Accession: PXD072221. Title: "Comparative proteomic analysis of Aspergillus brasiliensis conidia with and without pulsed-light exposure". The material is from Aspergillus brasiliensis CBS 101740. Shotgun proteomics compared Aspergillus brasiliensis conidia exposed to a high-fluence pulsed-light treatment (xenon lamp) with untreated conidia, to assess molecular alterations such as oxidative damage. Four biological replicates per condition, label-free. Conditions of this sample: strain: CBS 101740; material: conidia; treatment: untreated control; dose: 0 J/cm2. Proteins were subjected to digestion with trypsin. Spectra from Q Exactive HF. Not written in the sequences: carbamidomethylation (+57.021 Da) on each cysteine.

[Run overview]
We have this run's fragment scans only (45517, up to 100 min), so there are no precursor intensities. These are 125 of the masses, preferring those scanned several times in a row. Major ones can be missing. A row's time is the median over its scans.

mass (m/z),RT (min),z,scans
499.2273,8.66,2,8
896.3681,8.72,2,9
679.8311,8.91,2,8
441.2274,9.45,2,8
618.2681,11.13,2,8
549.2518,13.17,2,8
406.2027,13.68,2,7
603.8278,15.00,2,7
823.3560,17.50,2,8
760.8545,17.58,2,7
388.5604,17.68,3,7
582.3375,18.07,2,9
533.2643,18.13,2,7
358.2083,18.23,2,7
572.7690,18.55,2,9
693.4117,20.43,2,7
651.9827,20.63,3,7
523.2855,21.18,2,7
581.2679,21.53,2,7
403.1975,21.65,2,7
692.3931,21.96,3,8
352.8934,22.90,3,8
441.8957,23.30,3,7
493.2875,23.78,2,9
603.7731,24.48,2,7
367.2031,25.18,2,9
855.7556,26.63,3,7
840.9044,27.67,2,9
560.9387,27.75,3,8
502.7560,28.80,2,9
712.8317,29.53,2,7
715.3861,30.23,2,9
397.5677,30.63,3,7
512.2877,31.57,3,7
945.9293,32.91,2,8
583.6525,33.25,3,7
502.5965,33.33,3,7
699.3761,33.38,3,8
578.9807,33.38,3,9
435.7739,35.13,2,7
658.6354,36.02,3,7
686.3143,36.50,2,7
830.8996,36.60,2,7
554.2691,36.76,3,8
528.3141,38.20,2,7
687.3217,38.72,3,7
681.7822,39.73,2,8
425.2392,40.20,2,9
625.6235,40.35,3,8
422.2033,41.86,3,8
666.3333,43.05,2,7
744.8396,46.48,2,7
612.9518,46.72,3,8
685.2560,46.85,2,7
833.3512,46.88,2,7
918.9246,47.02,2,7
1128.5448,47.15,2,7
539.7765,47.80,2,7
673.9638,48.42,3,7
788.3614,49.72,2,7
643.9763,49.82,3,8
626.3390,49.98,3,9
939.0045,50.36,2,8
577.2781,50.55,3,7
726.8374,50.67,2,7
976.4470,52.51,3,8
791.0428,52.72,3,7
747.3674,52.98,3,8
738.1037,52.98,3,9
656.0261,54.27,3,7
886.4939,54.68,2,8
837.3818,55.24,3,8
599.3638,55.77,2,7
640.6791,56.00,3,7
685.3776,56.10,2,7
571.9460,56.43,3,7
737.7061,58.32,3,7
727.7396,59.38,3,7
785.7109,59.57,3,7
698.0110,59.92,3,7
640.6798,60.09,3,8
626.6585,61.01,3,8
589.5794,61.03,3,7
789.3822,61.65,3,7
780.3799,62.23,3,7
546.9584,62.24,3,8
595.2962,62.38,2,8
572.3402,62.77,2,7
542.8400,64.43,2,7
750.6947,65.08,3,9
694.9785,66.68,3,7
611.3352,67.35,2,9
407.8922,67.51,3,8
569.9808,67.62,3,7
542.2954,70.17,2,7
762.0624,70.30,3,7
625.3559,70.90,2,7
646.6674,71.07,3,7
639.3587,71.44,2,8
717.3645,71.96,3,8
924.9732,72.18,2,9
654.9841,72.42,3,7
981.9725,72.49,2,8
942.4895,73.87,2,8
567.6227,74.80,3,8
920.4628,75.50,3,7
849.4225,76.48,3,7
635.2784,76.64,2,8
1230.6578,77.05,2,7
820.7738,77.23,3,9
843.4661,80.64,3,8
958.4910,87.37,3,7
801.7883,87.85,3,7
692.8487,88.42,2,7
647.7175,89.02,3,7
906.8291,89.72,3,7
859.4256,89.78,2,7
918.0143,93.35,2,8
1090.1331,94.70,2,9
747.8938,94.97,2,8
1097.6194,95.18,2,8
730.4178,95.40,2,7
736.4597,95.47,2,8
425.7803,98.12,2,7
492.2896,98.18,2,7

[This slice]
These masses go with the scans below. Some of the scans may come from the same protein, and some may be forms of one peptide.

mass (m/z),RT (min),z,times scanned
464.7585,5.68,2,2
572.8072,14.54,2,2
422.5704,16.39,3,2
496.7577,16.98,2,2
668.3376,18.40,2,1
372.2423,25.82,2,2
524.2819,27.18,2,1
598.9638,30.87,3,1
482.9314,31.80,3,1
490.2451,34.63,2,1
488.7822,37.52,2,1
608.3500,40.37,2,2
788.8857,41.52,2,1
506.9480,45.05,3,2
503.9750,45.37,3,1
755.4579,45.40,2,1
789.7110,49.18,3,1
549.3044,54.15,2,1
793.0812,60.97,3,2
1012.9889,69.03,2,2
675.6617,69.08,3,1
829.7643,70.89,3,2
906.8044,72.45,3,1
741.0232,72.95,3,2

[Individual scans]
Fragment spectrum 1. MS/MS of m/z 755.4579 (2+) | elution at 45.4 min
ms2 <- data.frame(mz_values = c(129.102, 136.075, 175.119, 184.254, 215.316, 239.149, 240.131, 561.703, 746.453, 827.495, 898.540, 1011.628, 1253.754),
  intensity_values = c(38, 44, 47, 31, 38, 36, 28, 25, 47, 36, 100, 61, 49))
Explained peaks: {"y1 +R": 175.119, "y7": 827.495, "y8 +A": 898.540, "y9 +L": 1011.628, "y11 +EL": 1253.754, "b2-H2O": 239.149, "b2-NH3": 240.131, "precursor-H2O++": 746.453}
Interpretation: QKELLAQGIILQR - good

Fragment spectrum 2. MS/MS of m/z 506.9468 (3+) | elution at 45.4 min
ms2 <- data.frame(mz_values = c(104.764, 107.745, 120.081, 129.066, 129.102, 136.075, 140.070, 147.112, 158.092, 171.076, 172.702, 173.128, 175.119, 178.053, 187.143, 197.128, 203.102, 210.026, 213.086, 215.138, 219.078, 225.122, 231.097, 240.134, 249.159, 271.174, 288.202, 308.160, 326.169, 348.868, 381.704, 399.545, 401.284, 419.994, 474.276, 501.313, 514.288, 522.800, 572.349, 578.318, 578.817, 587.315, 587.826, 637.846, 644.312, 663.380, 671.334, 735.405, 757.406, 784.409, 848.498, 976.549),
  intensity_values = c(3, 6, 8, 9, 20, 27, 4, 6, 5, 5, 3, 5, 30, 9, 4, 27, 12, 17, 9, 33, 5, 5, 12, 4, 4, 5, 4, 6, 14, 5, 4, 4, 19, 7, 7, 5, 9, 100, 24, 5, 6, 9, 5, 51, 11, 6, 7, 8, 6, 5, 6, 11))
Explained peaks: {"y1 +R": 175.119, "y4 +NLV": 501.313, "y5 +A": 572.349, "y6 +Y": 735.405, "y7 +L": 848.498, "y8 +Q": 976.549, "b6": 671.334, "b7 +L": 784.409, "y1-NH3": 158.092, "immonium Y": 136.075}
Interpretation: LGDEKQLYANLVR - firm

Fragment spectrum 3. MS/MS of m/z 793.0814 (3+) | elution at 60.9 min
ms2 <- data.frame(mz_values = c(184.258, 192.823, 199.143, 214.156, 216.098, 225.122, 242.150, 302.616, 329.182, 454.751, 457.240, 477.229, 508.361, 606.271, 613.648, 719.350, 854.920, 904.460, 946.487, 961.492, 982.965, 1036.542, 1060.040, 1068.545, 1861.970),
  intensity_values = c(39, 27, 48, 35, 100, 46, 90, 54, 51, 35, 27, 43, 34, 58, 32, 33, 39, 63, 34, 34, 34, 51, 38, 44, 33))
Explained peaks: {"y4": 477.229, "y5 +E": 606.271, "y6 +L": 719.350, "y8 +NL": 946.487, "y15++": 854.920, "y16++ +V": 904.460, "y19++ +SQI": 1068.545, "b2 +LQ": 242.150, "b3 +S": 329.182, "b4 +Q": 457.240, "y19-CH4SO++": 1036.542, "y19-NH3++": 1060.040, "b2-NH3": 225.122, "a2": 214.156, "int(QS)": 216.098}
Interpretation: LQSQIVTLADKSM[+15.9949]NLLESNEK - good

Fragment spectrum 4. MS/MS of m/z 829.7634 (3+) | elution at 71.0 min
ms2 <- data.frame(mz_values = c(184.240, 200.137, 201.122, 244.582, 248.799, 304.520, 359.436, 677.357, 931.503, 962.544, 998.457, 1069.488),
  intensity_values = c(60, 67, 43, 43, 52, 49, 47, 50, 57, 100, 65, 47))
Explained peaks: {"y8": 962.544, "b9": 998.457, "b10 +A": 1069.488}
Interpretation: M[+15.9949]ISHEELAAALDQVNDAIVFRK selected as M+1 - tentative

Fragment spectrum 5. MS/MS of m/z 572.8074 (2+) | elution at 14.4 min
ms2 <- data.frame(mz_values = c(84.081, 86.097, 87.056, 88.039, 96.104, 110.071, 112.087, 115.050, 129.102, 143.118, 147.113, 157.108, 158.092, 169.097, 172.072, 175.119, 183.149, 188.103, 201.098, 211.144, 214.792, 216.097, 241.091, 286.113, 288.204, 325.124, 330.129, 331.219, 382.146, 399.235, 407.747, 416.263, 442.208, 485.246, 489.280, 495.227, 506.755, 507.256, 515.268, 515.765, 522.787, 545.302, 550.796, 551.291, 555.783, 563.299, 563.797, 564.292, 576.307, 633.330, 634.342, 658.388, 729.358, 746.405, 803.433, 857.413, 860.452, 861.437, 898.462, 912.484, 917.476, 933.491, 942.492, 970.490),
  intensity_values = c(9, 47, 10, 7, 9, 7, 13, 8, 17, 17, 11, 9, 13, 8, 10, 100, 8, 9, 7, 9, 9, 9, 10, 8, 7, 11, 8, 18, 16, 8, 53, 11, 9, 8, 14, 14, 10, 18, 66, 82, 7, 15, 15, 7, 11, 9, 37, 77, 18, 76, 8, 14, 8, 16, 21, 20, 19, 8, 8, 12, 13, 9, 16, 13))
Explained peaks: {"y1 +R": 175.119, "y2 +I": 288.204, "y3 +Q": 416.263, "y4 +E": 545.302, "y5 +L": 658.388, "y6++ +R": 407.747, "b2 +NT": 216.097, "b6": 729.358, "b7 +Q": 857.413, "b8 +I": 970.490, "y1-H2O": 157.108, "y1-NH3": 158.092, "y3-NH3": 399.235, "y7-NH3": 912.484, "a1": 87.056, "a2": 188.103, "precursor-H2O++": 563.797, "precursor-NH3++": 564.292, "immonium L/I": 86.097, "immonium D": 88.039, "immonium R-NH3": 112.087}
Interpretation: NTDRLEQIR - firm

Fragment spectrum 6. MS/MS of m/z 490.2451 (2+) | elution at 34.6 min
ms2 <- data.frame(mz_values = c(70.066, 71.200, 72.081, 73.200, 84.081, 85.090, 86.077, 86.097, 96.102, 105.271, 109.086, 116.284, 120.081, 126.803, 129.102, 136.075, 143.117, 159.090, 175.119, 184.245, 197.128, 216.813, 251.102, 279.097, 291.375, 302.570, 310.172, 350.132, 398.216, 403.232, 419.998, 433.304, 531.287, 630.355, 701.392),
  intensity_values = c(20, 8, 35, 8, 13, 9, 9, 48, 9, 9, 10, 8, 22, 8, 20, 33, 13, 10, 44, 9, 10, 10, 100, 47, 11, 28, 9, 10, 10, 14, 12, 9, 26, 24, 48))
Explained peaks: {"y1 +R": 175.119, "y3 +ID": 403.232, "y4 +Q": 531.287, "y5 +V": 630.355, "y6 +A": 701.392, "b2 +DY": 279.097, "b3 +A": 350.132, "a2": 251.102, "immonium V": 72.081, "immonium L/I": 86.097, "immonium Y": 136.075}
Interpretation: DYAVQIDR - firm

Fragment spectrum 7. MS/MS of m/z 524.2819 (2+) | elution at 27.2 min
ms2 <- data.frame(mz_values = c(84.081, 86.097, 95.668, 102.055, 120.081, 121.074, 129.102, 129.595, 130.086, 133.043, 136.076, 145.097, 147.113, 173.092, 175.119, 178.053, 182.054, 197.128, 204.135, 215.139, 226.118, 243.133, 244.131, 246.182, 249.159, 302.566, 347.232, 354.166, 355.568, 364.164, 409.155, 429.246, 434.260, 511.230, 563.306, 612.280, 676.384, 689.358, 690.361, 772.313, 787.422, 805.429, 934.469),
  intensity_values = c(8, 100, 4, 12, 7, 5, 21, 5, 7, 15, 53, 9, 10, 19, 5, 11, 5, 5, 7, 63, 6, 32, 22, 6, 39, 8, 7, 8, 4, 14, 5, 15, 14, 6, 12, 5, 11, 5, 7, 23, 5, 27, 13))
Explained peaks: {"y1 +K": 147.113, "y2 +V": 246.182, "y3 +T": 347.232, "y4 +S": 434.260, "y5 +E": 563.306, "y6 +L": 676.384, "y7 +E": 805.429, "y8 +E": 934.469, "b2 +LE": 243.133, "y1-H2O": 129.102, "y1-NH3": 130.086, "y7-H2O": 787.422, "b3-H2O": 354.166, "a2": 215.139, "immonium K-NH3": 84.081, "immonium L/I": 86.097, "immonium E": 102.055}
Interpretation: LEELESTVK - firm

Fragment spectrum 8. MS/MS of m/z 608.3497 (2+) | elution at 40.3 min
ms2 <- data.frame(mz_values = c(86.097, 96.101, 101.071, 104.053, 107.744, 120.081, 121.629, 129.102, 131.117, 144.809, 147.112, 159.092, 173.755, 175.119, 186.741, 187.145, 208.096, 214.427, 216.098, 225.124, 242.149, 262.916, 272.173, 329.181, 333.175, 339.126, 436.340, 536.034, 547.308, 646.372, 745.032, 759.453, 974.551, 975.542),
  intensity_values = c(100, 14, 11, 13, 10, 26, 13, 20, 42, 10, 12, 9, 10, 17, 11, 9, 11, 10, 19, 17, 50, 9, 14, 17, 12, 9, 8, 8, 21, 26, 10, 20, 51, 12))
Explained peaks: {"y1 +K": 147.112, "y3 +AD": 333.175, "y5 +TL": 547.308, "y6 +V": 646.372, "y7 +I": 759.453, "y9 +SQ": 974.551, "b2 +LQ": 242.149, "b3 +S": 329.181, "y1-H2O": 129.102, "b2-NH3": 225.124, "int(QS)": 216.098, "immonium L/I": 86.097, "immonium Q": 101.071}
Interpretation: LQSQIVTLADK - firm

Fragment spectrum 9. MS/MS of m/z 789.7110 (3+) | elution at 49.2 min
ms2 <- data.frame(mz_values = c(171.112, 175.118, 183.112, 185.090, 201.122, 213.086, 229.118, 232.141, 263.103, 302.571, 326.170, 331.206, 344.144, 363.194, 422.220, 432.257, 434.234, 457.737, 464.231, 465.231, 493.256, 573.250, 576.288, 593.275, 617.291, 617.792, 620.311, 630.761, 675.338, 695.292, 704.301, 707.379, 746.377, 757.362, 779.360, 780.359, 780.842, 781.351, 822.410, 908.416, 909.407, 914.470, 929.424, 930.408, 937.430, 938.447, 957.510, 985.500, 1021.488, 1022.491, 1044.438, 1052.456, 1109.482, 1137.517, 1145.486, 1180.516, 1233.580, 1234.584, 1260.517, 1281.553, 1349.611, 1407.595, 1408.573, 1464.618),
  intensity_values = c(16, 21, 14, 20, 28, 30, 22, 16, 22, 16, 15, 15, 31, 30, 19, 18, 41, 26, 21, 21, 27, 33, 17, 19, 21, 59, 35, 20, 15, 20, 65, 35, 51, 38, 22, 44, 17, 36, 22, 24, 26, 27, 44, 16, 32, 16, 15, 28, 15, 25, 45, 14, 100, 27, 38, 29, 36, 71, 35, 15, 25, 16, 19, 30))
Explained peaks: {"y1 +R": 175.118, "y2 +G": 232.141, "y3 +V": 331.206, "y4 +T": 432.257, "y7 +GFA": 707.379, "y8 +D": 822.410, "y9 +D": 937.430, "y10 +D": 1052.456, "y11 +G": 1109.482, "y12 +A": 1180.516, "y13 +T": 1281.553, "b5": 675.338, "b6 +A": 746.377, "b7++ +P": 422.220, "b8 +A": 914.470, "b8++": 457.737, "b9 +A": 985.500, "b9++": 493.256, "a9": 957.510}
Interpretation: IERFEAPAATTAGDDDGFATVGR - firm

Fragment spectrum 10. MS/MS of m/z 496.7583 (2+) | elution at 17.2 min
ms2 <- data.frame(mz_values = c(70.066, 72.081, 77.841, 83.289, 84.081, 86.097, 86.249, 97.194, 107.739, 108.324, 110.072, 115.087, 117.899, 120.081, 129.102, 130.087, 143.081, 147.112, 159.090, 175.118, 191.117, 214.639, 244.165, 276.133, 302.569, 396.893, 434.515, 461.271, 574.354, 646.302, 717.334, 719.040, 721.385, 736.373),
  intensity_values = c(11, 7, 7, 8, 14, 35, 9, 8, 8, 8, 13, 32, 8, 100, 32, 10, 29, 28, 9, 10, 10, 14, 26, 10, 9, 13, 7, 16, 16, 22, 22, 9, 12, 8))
Explained peaks: {"y1 +K": 147.112, "y4 +NSI": 461.271, "y5 +L": 574.354, "y6 +M[+15.9949]": 721.385, "b2 +AA": 143.081, "y1-H2O": 129.102, "y1-NH3": 130.087, "a2": 115.087, "immonium K-NH3": 84.081, "immonium L/I": 86.097}
Interpretation: AAEM[+15.9949]LNSIK - firm

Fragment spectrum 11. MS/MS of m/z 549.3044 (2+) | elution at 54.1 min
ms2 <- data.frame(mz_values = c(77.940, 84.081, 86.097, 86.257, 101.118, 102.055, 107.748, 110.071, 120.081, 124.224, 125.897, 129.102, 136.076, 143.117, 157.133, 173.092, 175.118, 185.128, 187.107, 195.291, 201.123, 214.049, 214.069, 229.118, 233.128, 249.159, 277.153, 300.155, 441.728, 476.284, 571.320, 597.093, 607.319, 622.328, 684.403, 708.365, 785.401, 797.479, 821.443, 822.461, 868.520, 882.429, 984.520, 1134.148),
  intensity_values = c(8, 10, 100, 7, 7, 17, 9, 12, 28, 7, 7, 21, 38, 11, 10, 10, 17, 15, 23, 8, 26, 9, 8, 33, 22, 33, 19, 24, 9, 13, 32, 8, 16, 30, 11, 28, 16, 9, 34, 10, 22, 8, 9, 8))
Explained peaks: {"y1 +R": 175.118, "y4 +IST": 476.284, "y5 +M": 607.319, "y6 +T": 708.365, "y7 +L": 821.443, "y8 +Y": 984.520, "b2 +IY": 277.153, "b5 +LTM": 622.328, "a2": 249.159, "int(IS)": 201.123, "immonium L/I": 86.097, "immonium Y": 136.076}
Interpretation: IYLTMISTR - firm
Another precursor seems to contribute: VEALLPEGLR (2+, m/z 548.82): b2 229.118, b3 300.155, y5 571.320, y6 684.403, y7 797.479, y8 868.520

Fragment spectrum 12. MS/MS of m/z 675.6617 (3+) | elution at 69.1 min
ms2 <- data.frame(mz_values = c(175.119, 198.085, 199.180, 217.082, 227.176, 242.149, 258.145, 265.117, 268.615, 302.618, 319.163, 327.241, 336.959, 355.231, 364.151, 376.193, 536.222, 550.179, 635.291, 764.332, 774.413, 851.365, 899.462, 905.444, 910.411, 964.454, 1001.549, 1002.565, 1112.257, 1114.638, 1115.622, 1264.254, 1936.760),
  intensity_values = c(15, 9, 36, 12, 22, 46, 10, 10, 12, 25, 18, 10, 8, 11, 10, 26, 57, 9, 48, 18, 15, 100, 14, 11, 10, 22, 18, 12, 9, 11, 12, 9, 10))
Explained peaks: {"y1 +R": 175.119, "y4 +GSG": 376.193, "y5 +C": 536.222, "y5++": 268.615, "y6 +V": 635.291, "y7 +E": 764.332, "y8 +S": 851.365, "y9 +L": 964.454, "b3 +AGL": 242.149, "b4 +I": 355.231, "a4": 327.241, "int(LI-CO)": 199.180, "int(SE)": 217.082, "int(LI)": 227.176, "int(YEA)": 364.151}
Interpretation: AGLIYEAQNTLSEVCGSGR - firm

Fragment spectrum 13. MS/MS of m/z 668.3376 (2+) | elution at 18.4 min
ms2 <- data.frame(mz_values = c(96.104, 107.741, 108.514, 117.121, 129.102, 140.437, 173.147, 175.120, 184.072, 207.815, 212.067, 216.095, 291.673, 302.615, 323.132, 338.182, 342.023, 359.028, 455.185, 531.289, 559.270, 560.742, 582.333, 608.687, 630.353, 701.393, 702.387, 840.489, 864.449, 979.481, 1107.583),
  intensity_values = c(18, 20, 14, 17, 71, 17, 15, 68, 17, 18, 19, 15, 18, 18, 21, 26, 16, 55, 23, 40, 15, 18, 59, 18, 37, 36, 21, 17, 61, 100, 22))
Compared with scan 6, the neutral mass is about 356.18 Da heavier. The peaks in common include that scan's y1, y4, y5 and y6.
Explained peaks: {"y1 +R": 175.120, "y4 +QID": 531.289, "y5 +V": 630.353, "y6 +A": 701.393, "y7 +Y": 864.449, "y8 +D": 979.481, "y9 +K": 1107.583, "b2-NH3": 212.067, "b4-NH3": 455.185}
Interpretation: NNKDYAVQIDR - firm

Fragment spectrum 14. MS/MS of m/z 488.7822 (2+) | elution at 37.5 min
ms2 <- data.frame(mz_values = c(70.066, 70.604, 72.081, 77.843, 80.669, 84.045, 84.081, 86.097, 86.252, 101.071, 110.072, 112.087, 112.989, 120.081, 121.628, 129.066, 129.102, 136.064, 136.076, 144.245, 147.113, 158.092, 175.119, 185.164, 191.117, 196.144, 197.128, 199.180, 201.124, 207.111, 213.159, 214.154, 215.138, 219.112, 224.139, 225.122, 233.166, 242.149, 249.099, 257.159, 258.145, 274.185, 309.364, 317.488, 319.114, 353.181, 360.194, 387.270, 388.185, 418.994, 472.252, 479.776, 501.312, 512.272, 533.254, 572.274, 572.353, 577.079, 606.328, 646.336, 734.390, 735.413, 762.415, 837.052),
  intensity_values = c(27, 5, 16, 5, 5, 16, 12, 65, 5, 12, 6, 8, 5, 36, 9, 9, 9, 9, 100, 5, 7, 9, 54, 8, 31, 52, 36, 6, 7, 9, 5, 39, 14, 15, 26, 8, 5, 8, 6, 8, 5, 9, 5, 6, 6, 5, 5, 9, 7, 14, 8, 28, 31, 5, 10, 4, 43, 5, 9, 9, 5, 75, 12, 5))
Against scan 2, the neutral mass is about 542.27 Da lighter. Recurring here: scan 2's y1, y4, y5 and y6.
Explained peaks: {"y1 +R": 175.119, "y2 +V": 274.185, "y3 +L": 387.270, "y4 +N": 501.312, "y5 +A": 572.353, "y6 +Y": 735.413, "b2 +QL": 242.149, "y1-NH3": 158.092, "y2-NH3": 257.159, "b2-H2O": 224.139, "b2-NH3": 225.122, "b3-NH3": 388.185, "b5-H2O": 572.274, "a1": 101.071, "a2": 214.154, "precursor-H2O++": 479.776, "int(LV-CO)": 185.164, "int(LV)": 213.159, "immonium V": 72.081, "immonium Q-NH3": 84.045, "immonium L/I": 86.097, "immonium R-NH3": 112.087, "immonium Y": 136.076}
Interpretation: QLYANLVR - firm

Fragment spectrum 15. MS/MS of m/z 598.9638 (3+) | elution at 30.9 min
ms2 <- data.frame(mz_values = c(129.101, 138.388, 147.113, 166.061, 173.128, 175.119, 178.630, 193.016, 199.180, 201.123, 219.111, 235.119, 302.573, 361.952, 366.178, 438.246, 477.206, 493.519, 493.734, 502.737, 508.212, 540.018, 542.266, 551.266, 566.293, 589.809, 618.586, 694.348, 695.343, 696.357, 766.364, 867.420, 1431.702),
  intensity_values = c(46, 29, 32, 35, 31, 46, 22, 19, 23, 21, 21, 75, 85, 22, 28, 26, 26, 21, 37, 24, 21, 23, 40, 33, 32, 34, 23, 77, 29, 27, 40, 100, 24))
Explained peaks: {"y1 +R": 175.119, "y4 +YID": 566.293, "y5 +E": 695.343, "y6 +A": 766.364, "y7 +T": 867.420, "y8++ +H": 502.737, "y9++ +P": 551.266, "b2 +SL": 201.123, "b6": 694.348, "y8-H2O++": 493.734, "b10-NH3++": 542.266, "a2": 173.128, "int(PH)": 235.119, "int(HID)": 366.178}
Interpretation: SLQHIDPHTAEYIDR - firm

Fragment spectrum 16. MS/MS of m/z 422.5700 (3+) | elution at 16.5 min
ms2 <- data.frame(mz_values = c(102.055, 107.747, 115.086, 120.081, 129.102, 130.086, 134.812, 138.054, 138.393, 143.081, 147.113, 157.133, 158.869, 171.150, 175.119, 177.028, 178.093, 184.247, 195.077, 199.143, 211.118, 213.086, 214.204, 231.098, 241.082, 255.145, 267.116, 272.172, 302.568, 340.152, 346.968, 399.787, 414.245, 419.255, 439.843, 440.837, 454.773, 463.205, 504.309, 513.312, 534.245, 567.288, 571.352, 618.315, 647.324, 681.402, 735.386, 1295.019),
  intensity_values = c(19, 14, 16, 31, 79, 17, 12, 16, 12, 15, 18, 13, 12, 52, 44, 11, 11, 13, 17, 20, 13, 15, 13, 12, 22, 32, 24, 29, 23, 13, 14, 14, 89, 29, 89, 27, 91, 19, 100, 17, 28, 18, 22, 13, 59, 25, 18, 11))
Explained peaks: {"y1 +R": 175.119, "y2 +P": 272.172, "y4 +AA": 414.245, "y5 +V": 513.312, "y7 +PA": 681.402, "y8++ +R": 419.255, "y9++ +A": 454.773, "y10++ +V": 504.309, "y2-NH3": 255.145, "b2-H2O": 241.082, "b3-H2O": 340.152, "b5-H2O": 567.288, "a1": 102.055, "a2": 231.098, "int(AA-CO)": 115.086, "int(AA)": 143.081}
Interpretation: EEVARPAVAAPR - firm

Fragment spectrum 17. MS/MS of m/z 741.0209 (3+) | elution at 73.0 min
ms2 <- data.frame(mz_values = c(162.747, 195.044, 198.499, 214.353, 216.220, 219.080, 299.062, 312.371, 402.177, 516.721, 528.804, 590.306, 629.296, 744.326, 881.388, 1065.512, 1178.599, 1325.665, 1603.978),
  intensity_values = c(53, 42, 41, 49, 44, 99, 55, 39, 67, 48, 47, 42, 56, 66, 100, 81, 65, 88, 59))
Explained peaks: {"y4": 629.296, "y5 +D": 744.326, "y6 +H": 881.388, "y8 +AL": 1065.512, "y9 +L": 1178.599, "y10 +F": 1325.665, "b2 +AM[+15.9949]": 219.080, "int(LCQ)": 402.177}
Interpretation: AM[+15.9949]LCQIYFLALHDQYYR - good

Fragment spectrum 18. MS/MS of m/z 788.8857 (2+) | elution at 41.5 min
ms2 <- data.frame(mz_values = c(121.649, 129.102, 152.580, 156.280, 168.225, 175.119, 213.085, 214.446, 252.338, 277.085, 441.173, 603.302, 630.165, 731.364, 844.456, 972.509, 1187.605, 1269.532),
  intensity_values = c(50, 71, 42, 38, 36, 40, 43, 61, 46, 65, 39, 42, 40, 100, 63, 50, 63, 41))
Explained peaks: {"y1 +R": 175.119, "y5": 603.302, "y6 +Q": 731.364, "y7 +I": 844.456, "y8 +Q": 972.509, "y10 +SQ": 1187.605, "b2 +EM[+15.9949]": 277.085, "b2-CH4SO": 213.085}
Interpretation: EM[+15.9949]LSQQIQEEGLR - firm

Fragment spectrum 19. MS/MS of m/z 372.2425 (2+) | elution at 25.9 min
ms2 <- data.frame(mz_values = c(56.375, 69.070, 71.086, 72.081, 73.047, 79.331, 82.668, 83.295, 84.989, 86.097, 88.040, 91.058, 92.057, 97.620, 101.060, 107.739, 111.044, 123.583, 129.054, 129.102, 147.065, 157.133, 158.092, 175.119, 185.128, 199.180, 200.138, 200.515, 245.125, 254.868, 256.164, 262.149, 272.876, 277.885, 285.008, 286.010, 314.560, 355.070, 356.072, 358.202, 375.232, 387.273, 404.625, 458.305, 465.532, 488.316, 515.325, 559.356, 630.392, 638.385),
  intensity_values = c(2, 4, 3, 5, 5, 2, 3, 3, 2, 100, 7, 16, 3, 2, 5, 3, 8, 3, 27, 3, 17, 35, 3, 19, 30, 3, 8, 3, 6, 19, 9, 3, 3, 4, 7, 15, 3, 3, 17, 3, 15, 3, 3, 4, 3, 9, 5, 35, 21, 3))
Explained peaks: {"y1 +R": 175.119, "y2 +S": 262.149, "y3 +I": 375.232, "y4 +I": 488.316, "y5 +A": 559.356, "y6 +A": 630.392, "b2 +IA": 185.128, "b3 +A": 256.164, "y1-NH3": 158.092, "y2-NH3": 245.125, "y3-NH3": 358.202, "a2": 157.133, "immonium L/I": 86.097}
Interpretation: IAAIISR - firm

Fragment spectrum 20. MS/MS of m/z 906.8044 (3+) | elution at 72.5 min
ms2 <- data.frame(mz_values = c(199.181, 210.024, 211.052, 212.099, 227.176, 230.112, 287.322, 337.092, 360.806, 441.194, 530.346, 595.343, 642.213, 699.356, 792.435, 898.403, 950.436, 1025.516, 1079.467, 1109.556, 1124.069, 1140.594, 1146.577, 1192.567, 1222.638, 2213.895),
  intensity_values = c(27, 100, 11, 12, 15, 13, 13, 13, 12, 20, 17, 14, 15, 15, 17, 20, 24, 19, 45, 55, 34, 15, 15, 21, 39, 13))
Explained peaks: {"y4": 530.346, "y6 +FD": 792.435, "y9 +STE": 1109.556, "y10 +I": 1222.638, "b2 +LI": 227.176, "b10": 1140.594, "b12++ +WA": 699.356, "a2": 199.181}
Interpretation: LIENAEKINDWAVISTEFDKLNR - good

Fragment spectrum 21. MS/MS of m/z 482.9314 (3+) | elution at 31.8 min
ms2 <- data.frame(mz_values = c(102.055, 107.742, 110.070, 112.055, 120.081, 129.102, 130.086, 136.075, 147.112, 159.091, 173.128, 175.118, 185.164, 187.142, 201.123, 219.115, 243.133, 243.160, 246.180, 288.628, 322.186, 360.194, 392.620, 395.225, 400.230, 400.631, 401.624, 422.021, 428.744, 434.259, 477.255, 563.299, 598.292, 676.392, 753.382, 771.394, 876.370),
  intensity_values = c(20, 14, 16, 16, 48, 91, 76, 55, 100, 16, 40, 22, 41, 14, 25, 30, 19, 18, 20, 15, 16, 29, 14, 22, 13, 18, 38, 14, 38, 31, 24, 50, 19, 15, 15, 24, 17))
Against scan 7, the neutral mass is about 399.22 Da heavier. Recurring here: scan 7's y1, y2, y4, y5 and y6.
Explained peaks: {"y1 +K": 147.112, "y2 +V": 246.180, "y4 +ST": 434.259, "y5 +E": 563.299, "y6 +L": 676.392, "b3 +DKR": 400.230, "b6 +LEE": 771.394, "y1-H2O": 129.102, "y1-NH3": 130.086, "b6-H2O": 753.382, "precursor-NH3+++": 477.255, "immonium E": 102.055}
Interpretation: DKRLEELESTVK - firm

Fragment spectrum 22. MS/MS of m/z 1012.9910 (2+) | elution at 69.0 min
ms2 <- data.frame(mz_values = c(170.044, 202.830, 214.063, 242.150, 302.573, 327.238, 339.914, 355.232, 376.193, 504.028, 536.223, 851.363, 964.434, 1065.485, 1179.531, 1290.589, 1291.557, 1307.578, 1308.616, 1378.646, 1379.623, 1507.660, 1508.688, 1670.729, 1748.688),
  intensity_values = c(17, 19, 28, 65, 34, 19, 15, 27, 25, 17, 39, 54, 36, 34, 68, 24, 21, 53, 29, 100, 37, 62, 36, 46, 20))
Same neutral mass as scan 12, in a different charge state and at about the same time. The peaks in common include scan 12's b3, b4, y4, y5, y8 and y9.
Explained peaks: {"y4": 376.193, "y5 +C": 536.223, "y8 +SEV": 851.363, "y9 +L": 964.434, "y10 +T": 1065.485, "y11 +N": 1179.531, "y12 +Q": 1307.578, "y13 +A": 1378.646, "y14 +E": 1507.660, "y15 +Y": 1670.729, "b3 +AGL": 242.150, "b4 +I": 355.232, "y12-NH3": 1290.589, "a4": 327.238}
Interpretation: AGLIYEAQNTLSEVCGSGR - firm

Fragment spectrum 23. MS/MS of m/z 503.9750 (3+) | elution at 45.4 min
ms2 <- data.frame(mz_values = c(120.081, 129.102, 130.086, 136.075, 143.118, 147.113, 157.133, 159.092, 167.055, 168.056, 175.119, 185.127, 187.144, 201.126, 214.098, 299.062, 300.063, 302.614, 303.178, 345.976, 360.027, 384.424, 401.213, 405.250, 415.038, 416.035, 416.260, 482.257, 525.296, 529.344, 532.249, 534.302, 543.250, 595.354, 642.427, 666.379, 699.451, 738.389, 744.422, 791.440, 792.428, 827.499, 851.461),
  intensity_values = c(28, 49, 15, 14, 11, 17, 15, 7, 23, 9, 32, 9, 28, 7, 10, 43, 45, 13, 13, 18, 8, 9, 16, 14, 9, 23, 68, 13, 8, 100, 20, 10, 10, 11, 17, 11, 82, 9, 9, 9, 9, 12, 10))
Explained peaks: {"y1 +R": 175.119, "y2 +Q": 303.178, "y3 +L": 416.260, "y4 +I": 529.344, "y5 +I": 642.427, "y6 +G": 699.451, "y7 +Q": 827.499, "b2-H2O++": 120.081, "b4-NH3": 482.257, "b6-NH3": 666.379, "b8-NH3": 851.461, "int(LA-CO)": 157.133, "int(LA)": 185.127}
Interpretation: QKELLAQGIILQR - firm

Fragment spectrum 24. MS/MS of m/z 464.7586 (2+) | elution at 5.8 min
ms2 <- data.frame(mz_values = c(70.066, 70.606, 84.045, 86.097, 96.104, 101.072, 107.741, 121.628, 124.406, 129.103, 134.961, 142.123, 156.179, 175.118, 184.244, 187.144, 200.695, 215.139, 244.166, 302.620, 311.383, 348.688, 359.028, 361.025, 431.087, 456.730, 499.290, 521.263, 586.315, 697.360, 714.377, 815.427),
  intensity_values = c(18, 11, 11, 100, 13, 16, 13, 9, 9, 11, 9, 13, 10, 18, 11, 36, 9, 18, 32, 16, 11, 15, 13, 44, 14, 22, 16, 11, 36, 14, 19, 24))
Explained peaks: {"y2 +PK": 244.166, "y5 +GPT": 499.290, "y6 +S": 586.315, "y7 +Q": 714.377, "y8 +T": 815.427, "b2 +IT": 215.139, "y1-H2O": 129.103, "y7-H2O++": 348.688, "a2": 187.144, "immonium P": 70.066, "immonium Q-NH3": 84.045, "immonium L/I": 86.097, "immonium Q": 101.072}
Interpretation: ITQSGPTPK - firm

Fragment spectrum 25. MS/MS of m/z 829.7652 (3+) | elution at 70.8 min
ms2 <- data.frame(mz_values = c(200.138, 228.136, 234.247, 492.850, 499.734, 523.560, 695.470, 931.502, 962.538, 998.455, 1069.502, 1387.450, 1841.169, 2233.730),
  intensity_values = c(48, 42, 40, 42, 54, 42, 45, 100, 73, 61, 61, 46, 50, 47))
Explained peaks: {"y8": 962.538, "b9": 998.455, "b9++": 499.734, "b10 +A": 1069.502}
Interpretation: M[+15.9949]ISHEELAAALDQVNDAIVFRK selected as M+1 - tentative

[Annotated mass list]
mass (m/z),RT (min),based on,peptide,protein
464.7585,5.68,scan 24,ITQSGPTPK,NIP1
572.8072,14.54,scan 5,NTDRLEQIR,NIP1
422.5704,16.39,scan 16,EEVARPAVAAPR,NIP1
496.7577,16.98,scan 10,AAEM[+15.9949]LNSIK,NIP1
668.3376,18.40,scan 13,NNKDYAVQIDR,NIP1
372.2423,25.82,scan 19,IAAIISR,NIP1
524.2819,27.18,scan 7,LEELESTVK,NIP1
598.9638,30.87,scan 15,SLQHIDPHTAEYIDR,NIP1
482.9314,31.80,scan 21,DKRLEELESTVK,NIP1
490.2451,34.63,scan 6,DYAVQIDR,NIP1
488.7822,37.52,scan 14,QLYANLVR,NIP1
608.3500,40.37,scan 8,LQSQIVTLADK,NIP1
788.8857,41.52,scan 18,EM[+15.9949]LSQQIQEEGLR,NIP1
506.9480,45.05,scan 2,LGDEKQLYANLVR,NIP1
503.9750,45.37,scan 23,QKELLAQGIILQR,NIP1
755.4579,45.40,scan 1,QKELLAQGIILQR,NIP1
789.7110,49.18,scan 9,IERFEAPAATTAGDDDGFATVGR,NIP1
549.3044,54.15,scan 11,IYLTMISTR,NIP1
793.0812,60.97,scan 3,LQSQIVTLADKSM[+15.9949]NLLESNEK,NIP1
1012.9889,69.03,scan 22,AGLIYEAQNTLSEVCGSGR,NIP1
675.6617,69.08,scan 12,AGLIYEAQNTLSEVCGSGR,NIP1
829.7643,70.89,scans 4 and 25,M[+15.9949]ISHEELAAALDQVNDAIVFRK selected as M+1 (uncertain),"NIP1, if the peptide is right"
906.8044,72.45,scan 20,LIENAEKINDWAVISTEFDKLNR,NIP1
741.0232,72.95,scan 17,AM[+15.9949]LCQIYFLALHDQYYR,NIP1

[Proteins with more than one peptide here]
- Scans 1, 2, 3, 5, 6, 7, 8, 9, 10, 11, 12, 13, 14, 15, 16, 17, 18, 19, 20, 21, 22, 23 and 24: 21 peptides of Eukaryotic translation initiation factor 3 subunit C (NIP1, A0A1L9UYV2). These scans cover residues 85-119, 124-132, 177-187, 200-211, 215-237, 264-272, 290-298, 379-406, 497-513, 552-583, 683-691, 704-716, 745-751 and 780-800 of its 864 residues. Scans 4 and 25 may belong here too.